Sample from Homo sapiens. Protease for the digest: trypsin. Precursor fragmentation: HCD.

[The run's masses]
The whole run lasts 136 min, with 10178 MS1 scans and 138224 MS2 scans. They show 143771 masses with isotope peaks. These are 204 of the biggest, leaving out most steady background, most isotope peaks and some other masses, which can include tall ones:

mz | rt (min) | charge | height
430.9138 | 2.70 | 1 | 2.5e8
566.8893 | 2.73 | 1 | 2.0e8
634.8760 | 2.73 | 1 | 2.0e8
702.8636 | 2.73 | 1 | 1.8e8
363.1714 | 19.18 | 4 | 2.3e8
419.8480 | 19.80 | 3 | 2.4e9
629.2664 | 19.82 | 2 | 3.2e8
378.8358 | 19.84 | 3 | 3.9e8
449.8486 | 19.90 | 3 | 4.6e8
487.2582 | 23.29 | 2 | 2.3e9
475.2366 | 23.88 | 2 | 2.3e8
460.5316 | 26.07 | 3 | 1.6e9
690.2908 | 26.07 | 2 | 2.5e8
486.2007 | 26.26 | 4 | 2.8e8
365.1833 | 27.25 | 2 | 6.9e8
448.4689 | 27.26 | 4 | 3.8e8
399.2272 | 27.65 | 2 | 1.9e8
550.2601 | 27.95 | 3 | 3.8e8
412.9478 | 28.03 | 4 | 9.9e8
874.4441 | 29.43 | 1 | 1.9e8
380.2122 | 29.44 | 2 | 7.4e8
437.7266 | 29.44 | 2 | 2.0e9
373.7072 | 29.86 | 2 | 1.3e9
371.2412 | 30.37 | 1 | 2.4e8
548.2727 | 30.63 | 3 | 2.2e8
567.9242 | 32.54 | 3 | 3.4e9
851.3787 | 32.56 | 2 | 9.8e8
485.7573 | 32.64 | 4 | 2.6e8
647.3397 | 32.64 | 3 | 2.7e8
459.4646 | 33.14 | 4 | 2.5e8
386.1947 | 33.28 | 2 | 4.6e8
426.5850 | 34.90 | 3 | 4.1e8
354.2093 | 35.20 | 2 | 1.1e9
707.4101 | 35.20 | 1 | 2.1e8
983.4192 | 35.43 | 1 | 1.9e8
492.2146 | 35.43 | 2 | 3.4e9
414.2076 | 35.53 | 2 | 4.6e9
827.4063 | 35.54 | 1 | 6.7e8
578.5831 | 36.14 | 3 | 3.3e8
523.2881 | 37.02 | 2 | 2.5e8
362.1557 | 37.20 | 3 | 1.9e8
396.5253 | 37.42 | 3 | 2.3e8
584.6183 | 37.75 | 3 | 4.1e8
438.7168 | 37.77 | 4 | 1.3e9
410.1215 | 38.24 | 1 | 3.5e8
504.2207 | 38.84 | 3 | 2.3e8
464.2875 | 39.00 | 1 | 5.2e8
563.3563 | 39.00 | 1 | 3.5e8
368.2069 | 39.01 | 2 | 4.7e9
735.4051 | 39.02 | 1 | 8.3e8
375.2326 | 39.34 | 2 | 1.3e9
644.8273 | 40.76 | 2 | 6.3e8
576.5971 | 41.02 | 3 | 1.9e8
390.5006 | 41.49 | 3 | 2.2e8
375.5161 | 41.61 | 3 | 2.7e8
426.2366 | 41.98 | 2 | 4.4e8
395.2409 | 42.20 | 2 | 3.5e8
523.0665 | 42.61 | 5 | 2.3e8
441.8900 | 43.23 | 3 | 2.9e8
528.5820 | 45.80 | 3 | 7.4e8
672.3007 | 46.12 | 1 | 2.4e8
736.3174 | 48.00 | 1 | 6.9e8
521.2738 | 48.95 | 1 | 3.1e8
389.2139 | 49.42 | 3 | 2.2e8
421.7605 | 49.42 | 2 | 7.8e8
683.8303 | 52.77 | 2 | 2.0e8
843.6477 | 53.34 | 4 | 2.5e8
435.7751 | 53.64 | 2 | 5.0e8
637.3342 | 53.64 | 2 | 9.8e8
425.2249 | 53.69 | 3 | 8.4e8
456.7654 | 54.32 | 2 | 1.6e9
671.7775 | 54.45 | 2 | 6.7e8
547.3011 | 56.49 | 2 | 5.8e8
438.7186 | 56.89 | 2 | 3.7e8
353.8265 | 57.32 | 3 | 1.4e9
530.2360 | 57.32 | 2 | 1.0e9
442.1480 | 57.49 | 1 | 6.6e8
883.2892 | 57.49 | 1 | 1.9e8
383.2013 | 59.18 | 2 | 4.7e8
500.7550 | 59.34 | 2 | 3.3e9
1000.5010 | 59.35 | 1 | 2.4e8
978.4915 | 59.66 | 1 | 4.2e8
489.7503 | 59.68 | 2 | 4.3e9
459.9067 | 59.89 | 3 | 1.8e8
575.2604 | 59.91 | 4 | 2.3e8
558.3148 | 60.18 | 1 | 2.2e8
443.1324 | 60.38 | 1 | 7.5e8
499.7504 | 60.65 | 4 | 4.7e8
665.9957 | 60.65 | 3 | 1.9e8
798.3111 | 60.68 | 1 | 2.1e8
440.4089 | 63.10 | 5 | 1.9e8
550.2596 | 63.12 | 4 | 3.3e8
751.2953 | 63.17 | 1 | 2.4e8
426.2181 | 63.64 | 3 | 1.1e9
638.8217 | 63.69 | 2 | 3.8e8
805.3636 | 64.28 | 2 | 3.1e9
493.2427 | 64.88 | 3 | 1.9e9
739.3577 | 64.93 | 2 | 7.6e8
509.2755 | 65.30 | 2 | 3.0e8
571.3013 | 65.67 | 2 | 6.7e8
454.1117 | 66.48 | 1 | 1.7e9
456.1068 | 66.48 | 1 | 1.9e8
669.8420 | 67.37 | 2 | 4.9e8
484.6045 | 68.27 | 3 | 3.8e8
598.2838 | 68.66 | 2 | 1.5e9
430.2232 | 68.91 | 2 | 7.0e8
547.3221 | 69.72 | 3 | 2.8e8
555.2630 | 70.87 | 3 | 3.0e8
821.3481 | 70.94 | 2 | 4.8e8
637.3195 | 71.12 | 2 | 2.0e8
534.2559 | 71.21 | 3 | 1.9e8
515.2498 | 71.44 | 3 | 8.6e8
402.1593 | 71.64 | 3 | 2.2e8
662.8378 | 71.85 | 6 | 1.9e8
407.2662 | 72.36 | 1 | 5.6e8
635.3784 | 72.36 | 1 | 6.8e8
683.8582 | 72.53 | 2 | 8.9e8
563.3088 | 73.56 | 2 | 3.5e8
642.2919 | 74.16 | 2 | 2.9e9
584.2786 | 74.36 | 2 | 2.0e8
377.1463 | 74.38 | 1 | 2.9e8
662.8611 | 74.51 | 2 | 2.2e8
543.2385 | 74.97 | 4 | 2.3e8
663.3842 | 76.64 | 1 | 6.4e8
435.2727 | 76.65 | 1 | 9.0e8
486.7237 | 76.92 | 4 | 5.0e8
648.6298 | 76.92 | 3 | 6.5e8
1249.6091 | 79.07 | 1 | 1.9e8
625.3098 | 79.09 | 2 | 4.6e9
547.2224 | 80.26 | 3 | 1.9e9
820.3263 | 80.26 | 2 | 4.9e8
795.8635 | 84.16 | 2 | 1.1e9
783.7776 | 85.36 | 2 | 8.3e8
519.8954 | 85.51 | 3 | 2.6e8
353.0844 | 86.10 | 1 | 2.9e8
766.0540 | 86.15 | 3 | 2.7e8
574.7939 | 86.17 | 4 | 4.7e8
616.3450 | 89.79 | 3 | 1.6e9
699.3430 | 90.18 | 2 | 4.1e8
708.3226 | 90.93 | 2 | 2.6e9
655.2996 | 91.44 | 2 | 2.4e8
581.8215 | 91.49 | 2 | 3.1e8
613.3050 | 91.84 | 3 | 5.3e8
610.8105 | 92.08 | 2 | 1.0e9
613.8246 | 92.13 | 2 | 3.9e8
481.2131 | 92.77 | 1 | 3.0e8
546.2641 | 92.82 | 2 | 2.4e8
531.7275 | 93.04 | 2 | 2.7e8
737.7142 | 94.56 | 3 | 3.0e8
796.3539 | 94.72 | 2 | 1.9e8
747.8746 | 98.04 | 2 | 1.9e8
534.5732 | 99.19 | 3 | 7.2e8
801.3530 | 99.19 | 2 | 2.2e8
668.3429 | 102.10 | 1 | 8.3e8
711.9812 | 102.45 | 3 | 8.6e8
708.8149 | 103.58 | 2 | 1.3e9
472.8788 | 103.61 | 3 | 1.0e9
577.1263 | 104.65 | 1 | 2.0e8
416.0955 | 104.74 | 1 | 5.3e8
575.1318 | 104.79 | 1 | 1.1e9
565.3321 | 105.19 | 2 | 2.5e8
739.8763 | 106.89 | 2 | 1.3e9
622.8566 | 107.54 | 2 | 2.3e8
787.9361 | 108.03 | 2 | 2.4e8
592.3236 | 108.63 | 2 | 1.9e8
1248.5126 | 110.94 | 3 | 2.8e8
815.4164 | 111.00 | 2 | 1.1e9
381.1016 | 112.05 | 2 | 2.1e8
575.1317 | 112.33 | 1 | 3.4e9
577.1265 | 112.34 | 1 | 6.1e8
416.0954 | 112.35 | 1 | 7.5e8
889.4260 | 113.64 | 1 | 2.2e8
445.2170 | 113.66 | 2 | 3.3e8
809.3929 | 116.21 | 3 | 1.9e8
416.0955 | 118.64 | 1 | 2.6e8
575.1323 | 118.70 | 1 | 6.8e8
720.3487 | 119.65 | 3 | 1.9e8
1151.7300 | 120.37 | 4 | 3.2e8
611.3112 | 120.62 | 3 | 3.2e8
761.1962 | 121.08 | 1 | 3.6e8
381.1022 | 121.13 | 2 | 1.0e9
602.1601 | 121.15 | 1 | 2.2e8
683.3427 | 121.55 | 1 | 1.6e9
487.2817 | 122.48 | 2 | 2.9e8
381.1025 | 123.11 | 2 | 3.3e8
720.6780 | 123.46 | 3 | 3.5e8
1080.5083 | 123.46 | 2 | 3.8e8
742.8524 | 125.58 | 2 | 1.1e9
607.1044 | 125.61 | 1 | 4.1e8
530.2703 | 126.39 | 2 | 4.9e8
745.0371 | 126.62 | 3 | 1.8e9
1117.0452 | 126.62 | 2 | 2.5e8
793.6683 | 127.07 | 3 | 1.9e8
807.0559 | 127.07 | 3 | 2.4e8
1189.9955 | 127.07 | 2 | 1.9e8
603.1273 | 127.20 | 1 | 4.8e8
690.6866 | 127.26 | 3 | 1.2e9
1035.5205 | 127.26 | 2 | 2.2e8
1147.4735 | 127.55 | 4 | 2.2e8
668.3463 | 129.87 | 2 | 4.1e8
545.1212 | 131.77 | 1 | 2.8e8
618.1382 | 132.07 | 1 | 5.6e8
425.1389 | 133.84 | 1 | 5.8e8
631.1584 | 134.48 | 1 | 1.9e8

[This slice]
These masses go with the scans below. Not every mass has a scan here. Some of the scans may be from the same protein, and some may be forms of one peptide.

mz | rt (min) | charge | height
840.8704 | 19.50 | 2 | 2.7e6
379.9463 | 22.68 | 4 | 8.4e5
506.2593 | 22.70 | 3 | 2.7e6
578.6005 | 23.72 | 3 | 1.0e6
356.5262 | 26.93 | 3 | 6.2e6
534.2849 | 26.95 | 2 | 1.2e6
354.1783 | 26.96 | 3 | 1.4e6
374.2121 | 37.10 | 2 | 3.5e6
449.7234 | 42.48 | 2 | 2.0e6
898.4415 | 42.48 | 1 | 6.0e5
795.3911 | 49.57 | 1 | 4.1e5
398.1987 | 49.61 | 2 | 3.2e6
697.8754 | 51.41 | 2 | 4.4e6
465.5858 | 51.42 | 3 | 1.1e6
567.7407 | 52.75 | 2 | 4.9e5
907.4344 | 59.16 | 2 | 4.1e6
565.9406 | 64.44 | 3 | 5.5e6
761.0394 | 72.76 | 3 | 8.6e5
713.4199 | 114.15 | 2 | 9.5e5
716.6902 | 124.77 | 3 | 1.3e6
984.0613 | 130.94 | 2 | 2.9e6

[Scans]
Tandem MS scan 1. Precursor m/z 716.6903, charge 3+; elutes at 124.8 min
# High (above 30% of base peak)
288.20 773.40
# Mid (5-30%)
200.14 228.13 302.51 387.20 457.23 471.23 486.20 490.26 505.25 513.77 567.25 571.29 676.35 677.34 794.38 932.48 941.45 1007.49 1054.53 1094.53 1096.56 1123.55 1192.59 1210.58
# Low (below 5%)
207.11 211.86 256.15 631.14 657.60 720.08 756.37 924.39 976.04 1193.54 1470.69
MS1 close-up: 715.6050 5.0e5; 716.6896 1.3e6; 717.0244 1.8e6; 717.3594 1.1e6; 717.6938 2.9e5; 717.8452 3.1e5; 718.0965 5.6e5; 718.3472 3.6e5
Matched peaks:
ion	m/z
y2	288.20
y4	490.26
y5	676.35
y6	773.40
y6^2	387.20
y8	1007.49
y9	1094.53
b2	228.13
b7	794.38
b8	941.45
b8^2	471.23
b9	1054.53
b10^2	571.29
y6-NH3	756.37
b10-H2O	1123.55
b11-H2O	1210.58
a2	200.14
internal PWSD	486.20
Assignment: NLDLSHNFISSFPWSDLR
Match probability: 0.99

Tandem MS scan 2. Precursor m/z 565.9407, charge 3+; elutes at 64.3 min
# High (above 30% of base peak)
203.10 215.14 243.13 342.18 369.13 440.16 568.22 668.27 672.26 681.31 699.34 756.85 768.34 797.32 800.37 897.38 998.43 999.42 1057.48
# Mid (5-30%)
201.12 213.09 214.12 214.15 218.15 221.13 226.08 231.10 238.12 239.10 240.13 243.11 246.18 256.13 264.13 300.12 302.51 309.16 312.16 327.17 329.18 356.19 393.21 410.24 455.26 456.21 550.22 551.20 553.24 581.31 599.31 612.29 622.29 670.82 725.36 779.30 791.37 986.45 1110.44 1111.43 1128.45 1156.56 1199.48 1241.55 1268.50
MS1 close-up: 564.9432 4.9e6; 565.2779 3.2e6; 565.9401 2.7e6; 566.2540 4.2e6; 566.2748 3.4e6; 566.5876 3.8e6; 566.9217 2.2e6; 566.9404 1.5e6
Matched peaks:
ion	m/z
y2	369.13
y3	440.16
y4	568.22
y5	681.31
y6	768.34
y7	897.38
y8	998.43
y11	1241.55
b2	214.12
b3	342.18
b4	455.26
b6	599.31
y4-NH3	551.20
b6-H2O	581.31
internal SLQ	329.18
internal NQI	356.19
Assignment: VNQIGSVTESLQAC(+119.00)K
Match probability: 0.75
Competing matches: VNQIGSVTESIQAC(+119.00)K (0.15)

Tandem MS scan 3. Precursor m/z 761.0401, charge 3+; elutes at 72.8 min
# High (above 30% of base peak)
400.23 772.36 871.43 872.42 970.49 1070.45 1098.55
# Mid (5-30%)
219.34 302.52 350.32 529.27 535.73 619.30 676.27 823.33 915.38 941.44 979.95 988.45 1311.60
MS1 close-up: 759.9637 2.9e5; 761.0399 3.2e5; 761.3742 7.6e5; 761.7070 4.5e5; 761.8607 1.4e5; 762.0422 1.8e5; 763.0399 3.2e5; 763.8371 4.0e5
Matched peaks:
ion	m/z
y3	400.23
y4	529.27
y6	772.36
y7	871.43
y8	970.49
y9	1098.55
b8	941.44
b9	1070.45
b9^2	535.73
b11	1311.60
Assignment: (-17.03)-QVEKEETNEIQVVNEEPQR
Match probability: 0.90

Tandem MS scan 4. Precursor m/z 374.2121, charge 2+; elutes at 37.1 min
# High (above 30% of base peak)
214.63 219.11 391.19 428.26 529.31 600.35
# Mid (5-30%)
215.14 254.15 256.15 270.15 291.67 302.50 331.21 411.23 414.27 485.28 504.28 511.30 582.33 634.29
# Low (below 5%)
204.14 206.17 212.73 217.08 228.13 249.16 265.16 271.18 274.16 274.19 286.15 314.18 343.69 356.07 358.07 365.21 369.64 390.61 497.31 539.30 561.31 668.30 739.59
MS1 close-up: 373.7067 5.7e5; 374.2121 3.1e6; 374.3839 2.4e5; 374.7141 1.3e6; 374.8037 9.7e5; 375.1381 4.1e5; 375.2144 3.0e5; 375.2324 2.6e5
Matched peaks:
ion	m/z
y2	274.19
y3	331.21
y4	428.26
y4^2	214.63
y5	529.31
y5^2	265.16
y6	600.35
b2	219.11
y3-NH3	314.18
y4-NH3	411.23
y5-H2O	511.30
y5-H2O^2	256.15
y6-H2O	582.33
y6-H2O^2	291.67
prec-H2O^2	365.21
internal PGV	254.15
Assignment: FATPGVR
Match probability: 0.99

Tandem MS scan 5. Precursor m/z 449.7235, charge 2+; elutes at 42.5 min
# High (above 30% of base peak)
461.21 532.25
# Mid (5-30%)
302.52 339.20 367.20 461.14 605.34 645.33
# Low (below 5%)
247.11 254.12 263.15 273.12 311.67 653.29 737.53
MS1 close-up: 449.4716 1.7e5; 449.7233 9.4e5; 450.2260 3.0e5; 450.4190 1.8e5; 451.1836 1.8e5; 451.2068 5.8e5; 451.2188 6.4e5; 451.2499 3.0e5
Matched peaks:
ion	m/z
y4	461.21
y5	532.25
y6	645.33
b3	254.12
b4	367.20
y2-NH3	273.12
a4	339.20
Assignment: (-17.03)-QAALAGNDR
Match probability: 0.90

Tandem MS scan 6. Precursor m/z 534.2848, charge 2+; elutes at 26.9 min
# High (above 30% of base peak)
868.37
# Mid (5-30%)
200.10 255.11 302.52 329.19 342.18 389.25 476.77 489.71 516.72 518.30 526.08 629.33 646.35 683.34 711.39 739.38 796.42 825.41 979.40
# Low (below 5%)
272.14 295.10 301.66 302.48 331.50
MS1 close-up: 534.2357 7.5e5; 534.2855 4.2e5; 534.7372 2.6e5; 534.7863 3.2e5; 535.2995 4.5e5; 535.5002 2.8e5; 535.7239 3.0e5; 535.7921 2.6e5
Matched peaks:
ion	m/z
y3	329.19
y6	683.34
y6^2	342.18
y7	796.42
y8^2	476.77
b2	272.14
b6	739.38
b2-NH3	255.11
Assignment: DRLPQEPGR
Match probability: 0.99

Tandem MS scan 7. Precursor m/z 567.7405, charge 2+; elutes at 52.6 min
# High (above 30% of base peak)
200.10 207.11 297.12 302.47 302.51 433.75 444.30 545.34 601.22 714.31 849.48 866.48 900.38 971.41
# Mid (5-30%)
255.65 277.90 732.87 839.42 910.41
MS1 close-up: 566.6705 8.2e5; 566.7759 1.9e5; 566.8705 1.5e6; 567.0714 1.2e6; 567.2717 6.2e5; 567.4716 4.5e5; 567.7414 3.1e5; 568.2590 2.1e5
Matched peaks:
ion	m/z
y4	601.22
y5	714.31
y7	900.38
y8	971.41
a2	207.11
Assignment: YAGEIC(+119.00)GFR
Match probability: 0.85

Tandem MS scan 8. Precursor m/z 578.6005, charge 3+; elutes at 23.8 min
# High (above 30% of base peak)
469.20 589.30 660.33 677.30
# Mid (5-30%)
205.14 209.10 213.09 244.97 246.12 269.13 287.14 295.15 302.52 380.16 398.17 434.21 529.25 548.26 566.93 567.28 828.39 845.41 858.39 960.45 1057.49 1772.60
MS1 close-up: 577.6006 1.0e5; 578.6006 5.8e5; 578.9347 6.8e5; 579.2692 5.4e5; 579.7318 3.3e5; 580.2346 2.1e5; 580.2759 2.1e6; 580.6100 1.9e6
Matched peaks:
ion	m/z
y5	589.30
y5^2	295.15
y6	660.33
y8	845.41
y9	960.45
y10	1057.49
y10^2	529.25
b2	209.10
b5	434.21
b6^2	246.12
b7	548.26
b8	677.30
y2-NH3	287.14
y8-NH3	828.39
internal PD	213.09
internal PDGQ	398.17
internal PDGQA	469.20
Assignment: HAPGAGGEPDGQAPTSER
Match probability: 0.99

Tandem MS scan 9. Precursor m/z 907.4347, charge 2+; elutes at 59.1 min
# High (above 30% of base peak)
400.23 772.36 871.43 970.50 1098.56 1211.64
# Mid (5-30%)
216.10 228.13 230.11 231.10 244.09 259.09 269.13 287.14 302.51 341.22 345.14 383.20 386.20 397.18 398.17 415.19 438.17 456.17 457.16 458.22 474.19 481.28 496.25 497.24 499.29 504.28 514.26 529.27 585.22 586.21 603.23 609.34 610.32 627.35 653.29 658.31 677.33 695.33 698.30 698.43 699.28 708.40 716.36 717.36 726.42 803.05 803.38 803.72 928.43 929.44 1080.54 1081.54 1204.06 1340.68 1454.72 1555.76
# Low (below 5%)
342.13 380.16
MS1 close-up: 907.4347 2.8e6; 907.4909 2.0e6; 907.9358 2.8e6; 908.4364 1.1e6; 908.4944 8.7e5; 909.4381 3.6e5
Compared with scan 3, this peptide measures about 467.24 Da lighter. Shared peaks include scan 3's y3, y4, y6, y7, y8 and y9. Shifted by that mass: that scan's b8 to 474.19 (b4 here).
Matched peaks:
ion	m/z
y3	400.23
y4	529.27
y5	658.31
y6	772.36
y7	871.43
y8	970.50
y9	1098.56
y10	1211.64
y11	1340.68
y12	1454.72
y13	1555.76
b2	259.09
b4	474.19
b5	603.23
y3-NH3	383.20
y9-H2O	1080.54
y9-NH3	1081.54
b3-H2O	342.13
b4-H2O	456.17
b5-H2O	585.22
b5-NH3	586.21
b6-H2O	698.30
b6-NH3	699.28
a2	231.10
internal TN	216.10
internal QV	228.13
internal NE	244.09
internal IQV	341.22
internal ETN	345.14
internal TNEI	458.22
Assignment: EETNEIQVVNEEPQR
Match probability: 0.99

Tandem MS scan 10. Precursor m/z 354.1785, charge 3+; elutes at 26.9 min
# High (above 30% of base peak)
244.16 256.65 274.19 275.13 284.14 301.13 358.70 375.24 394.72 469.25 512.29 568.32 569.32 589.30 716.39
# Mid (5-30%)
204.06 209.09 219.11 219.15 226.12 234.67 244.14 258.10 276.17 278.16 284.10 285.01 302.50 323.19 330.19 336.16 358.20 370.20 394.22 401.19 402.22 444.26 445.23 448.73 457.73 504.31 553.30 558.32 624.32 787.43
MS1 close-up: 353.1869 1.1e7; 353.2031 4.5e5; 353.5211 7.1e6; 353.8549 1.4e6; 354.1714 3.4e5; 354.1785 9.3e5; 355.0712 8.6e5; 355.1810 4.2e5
Matched peaks:
ion	m/z
y2	276.17
y3	375.24
y4	512.29
y4^2	256.65
y5^2	330.19
y6	716.39
y6^2	358.70
y7^2	402.22
y8-H2O^2	457.73
Assignment: GAESGFHVTR
Match probability: 0.99

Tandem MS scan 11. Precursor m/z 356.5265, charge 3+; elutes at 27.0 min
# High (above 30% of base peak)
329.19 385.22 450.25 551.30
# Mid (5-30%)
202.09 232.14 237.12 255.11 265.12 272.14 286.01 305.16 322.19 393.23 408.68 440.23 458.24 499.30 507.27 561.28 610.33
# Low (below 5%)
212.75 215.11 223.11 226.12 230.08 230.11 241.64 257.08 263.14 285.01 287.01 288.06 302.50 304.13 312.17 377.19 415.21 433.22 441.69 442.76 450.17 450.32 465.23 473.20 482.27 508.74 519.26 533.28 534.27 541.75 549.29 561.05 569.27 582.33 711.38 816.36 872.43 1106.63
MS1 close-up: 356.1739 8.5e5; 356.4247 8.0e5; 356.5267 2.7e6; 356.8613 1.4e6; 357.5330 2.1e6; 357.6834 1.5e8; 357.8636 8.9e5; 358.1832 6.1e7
Matched peaks:
ion	m/z
y2	232.14
y3	329.19
y4	458.24
b2	272.14
b3	385.22
b4^2	241.64
b5	610.33
y2-NH3	215.11
y3-NH3	312.17
y4-H2O	440.23
y5-NH3	569.27
b2-NH3	255.11
Assignment: DRLPQEPGR
Match probability: 0.99

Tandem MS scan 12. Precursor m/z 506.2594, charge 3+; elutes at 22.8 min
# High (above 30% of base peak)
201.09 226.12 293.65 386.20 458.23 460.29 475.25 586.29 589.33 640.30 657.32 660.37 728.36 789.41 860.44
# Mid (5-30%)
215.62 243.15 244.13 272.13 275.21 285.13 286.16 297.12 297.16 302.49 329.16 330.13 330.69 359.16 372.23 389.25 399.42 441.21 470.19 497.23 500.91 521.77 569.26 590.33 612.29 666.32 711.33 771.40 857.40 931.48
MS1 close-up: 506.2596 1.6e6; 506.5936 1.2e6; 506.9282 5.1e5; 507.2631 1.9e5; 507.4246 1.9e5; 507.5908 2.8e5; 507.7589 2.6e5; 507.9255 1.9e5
Matched peaks:
ion	m/z
y2	275.21
y3	389.25
y4	460.29
y5	589.33
y6	660.37
y6^2	330.69
y7	789.41
y8	860.44
y9	931.48
b2	244.13
b3	359.16
b4	458.23
b5	586.29
b5^2	293.65
b6	657.32
b6^2	329.16
b7	728.36
b8	857.40
y3-NH3	372.23
y5-H2O^2	286.16
y7-H2O	771.40
y7-H2O^2	386.20
y10-NH3^2	521.77
b2-H2O	226.12
b4-NH3	441.21
b5-NH3	569.26
b5-NH3^2	285.13
b6-NH3	640.30
b7-NH3	711.33
internal AE	201.09
internal NK	243.15
internal AAE	272.13
internal DDV	330.13
Assignment: KDDVQAAEAEANKK
Match probability: 0.99

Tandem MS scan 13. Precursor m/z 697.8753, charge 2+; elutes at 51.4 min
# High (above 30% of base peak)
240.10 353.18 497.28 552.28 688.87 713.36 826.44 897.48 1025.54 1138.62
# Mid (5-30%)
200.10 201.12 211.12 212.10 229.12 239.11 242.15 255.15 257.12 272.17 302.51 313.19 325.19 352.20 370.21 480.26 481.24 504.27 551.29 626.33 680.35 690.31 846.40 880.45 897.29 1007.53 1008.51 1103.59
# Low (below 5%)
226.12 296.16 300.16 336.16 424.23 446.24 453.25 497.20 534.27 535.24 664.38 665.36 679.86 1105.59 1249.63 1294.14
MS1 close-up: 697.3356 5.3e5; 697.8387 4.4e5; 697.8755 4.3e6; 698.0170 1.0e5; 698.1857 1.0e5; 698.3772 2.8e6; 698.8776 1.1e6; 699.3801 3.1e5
Matched peaks:
ion	m/z
y2	272.17
y4	497.28
y5	626.33
y6	713.36
y7	826.44
y8	897.48
y9	1025.54
y10	1138.62
b2	257.12
b3	370.21
y2-NH3	255.15
y9-H2O	1007.53
y9-NH3	1008.51
y9-H2O^2	504.27
b2-H2O	239.11
b2-NH3	240.10
b3-H2O	352.20
b3-NH3	353.18
b4-H2O	480.26
b4-NH3	481.24
b5-H2O	551.29
b5-NH3	552.28
b6-H2O	664.38
b6-NH3	665.36
b8-H2O	880.45
prec-H2O^2	688.87
internal QA	200.10
internal LS	201.12
internal PQ	226.12
internal QL	242.15
internal LQA	313.19
Assignment: QQLQALSEPQPR
Match probability: 0.99

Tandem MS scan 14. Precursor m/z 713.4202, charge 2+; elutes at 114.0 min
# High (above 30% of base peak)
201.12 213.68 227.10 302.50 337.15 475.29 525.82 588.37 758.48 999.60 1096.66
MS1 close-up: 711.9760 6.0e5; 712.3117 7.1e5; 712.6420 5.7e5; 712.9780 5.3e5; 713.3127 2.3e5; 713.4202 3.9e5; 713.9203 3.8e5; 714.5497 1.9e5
Matched peaks:
ion	m/z
y4	475.29
y5	588.37
y7	758.48
y10	999.60
y11	1096.66
b2	201.12
internal EP	227.10
Assignment: TVEPGALAVLSQLK
Match probability: 0.90

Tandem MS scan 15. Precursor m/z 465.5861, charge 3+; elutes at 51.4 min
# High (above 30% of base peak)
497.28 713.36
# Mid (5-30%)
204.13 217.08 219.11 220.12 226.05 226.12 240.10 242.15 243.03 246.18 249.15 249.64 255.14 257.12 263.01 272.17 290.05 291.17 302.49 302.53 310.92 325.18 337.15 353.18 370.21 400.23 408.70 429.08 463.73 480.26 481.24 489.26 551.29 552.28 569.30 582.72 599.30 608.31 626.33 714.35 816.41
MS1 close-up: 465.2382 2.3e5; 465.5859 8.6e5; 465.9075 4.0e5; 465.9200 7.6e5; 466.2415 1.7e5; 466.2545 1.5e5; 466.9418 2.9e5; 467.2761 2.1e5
Same neutral mass as scan 13, in a different charge state and at about the same time. Shared peaks include that scan's b2, b3, y2, y4, y5 and y6.
Matched peaks:
ion	m/z
y2	272.17
y3	400.23
y4	497.28
y4^2	249.15
y5	626.33
y6	713.36
b2	257.12
b3	370.21
b5	569.30
y2-NH3	255.14
y5-H2O	608.31
b2-NH3	240.10
b3-NH3	353.18
b4-H2O	480.26
b4-NH3	481.24
b5-H2O	551.29
b5-NH3	552.28
internal SE	217.08
internal PQ	226.12
internal QL	242.15
Assignment: QQLQALSEPQPR
Match probability: 0.99

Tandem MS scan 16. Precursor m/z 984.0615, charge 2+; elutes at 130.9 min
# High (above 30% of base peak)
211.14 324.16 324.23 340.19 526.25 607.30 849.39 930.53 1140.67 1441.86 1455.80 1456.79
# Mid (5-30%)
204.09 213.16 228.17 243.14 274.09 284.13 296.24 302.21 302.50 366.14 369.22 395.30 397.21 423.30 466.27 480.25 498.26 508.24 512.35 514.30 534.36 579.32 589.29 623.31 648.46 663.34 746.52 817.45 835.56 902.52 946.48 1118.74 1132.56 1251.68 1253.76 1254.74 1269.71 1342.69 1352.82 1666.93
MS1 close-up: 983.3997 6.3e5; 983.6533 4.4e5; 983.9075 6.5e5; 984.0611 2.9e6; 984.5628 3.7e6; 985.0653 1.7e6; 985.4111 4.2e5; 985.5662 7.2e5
Matched peaks:
ion	m/z
y3	302.21
y5	512.35
y8	835.56
y11	1118.74
y14	1441.86
b3	284.13
b4	397.21
b5	526.25
b6	623.31
b8	849.39
b11	1132.56
b13	1342.69
b14	1455.80
b5-H2O	508.24
a4	369.22
a5	498.26
internal EPP	324.16
internal PLL	324.23
internal EPL	340.19
internal VPLL	423.30
internal PLLPL	534.36
internal PLEPPE	663.34
Assignment: GEPLEPPEPSVPLLPLLVA
Match probability: 0.99

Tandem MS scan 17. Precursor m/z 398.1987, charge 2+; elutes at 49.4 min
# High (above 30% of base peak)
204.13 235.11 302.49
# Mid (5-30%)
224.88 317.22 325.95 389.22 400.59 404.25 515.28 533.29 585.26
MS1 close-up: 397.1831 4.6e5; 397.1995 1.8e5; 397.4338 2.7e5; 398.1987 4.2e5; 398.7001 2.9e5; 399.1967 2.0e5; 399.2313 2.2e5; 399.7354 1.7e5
Matched peaks:
ion	m/z
y2	204.13
y3	317.22
y4	404.25
y5	533.29
y5-H2O	515.28
a2	235.11
Assignment: DFESLGK
Match probability: 0.99

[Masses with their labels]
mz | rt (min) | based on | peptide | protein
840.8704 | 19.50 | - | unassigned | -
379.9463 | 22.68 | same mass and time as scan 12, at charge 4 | KDDVQAAEAEANKK | GAP43
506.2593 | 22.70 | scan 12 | KDDVQAAEAEANKK | GAP43
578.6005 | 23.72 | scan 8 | HAPGAGGEPDGQAPTSER | ISLR2
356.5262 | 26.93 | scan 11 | DRLPQEPGR | GOLM1
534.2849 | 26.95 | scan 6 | DRLPQEPGR | GOLM1
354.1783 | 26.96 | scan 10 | GAESGFHVTR | PCDH18
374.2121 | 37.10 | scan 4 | FATPGVR | CLSTN3
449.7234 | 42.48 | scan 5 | (-17.03)-QAALAGNDR | GOLM1
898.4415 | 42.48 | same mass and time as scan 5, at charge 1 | (-17.03)-QAALAGNDR | GOLM1
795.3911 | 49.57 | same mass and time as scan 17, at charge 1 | DFESLGK | CLSTN3
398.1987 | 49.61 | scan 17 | DFESLGK | CLSTN3
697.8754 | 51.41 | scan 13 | QQLQALSEPQPR | GOLM1
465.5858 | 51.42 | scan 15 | QQLQALSEPQPR | GOLM1
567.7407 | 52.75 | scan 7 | YAGEIC(+119.00)GFR | CLSTN3
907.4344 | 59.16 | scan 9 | EETNEIQVVNEEPQR | GOLM1
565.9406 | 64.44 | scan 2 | VNQIGSVTESLQAC(+119.00)K (I or L uncertain) | ENO1 (or a close relative)
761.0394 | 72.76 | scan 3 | (-17.03)-QVEKEETNEIQVVNEEPQR | GOLM1
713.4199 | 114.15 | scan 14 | TVEPGALAVLSQLK | ISLR2
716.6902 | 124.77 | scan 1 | NLDLSHNFISSFPWSDLR | ISLR2
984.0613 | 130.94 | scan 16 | GEPLEPPEPSVPLLPLLVA | NOTCH3

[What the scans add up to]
- Scans 1, 8 and 14: 3 peptides of Immunoglobulin superfamily containing leucine-rich repeat protein 2 (ISLR2, Q6UXK2). These scans cover residues 89-120 and 380-397 of its 745 residues.
- Scans 3, 5, 6, 9, 11, 13 and 15: 5 peptides of Golgi membrane protein 1 (GOLM1, Q8NBJ4). These scans cover residues 198-209, 249-276 and 365-373 of its 401 residues.
- Scans 4, 7 and 17: 3 peptides of Calsyntenin-3 (CLSTN3, Q9BQT9). These scans cover residues 61-69, 557-563 and 601-607 of its 956 residues.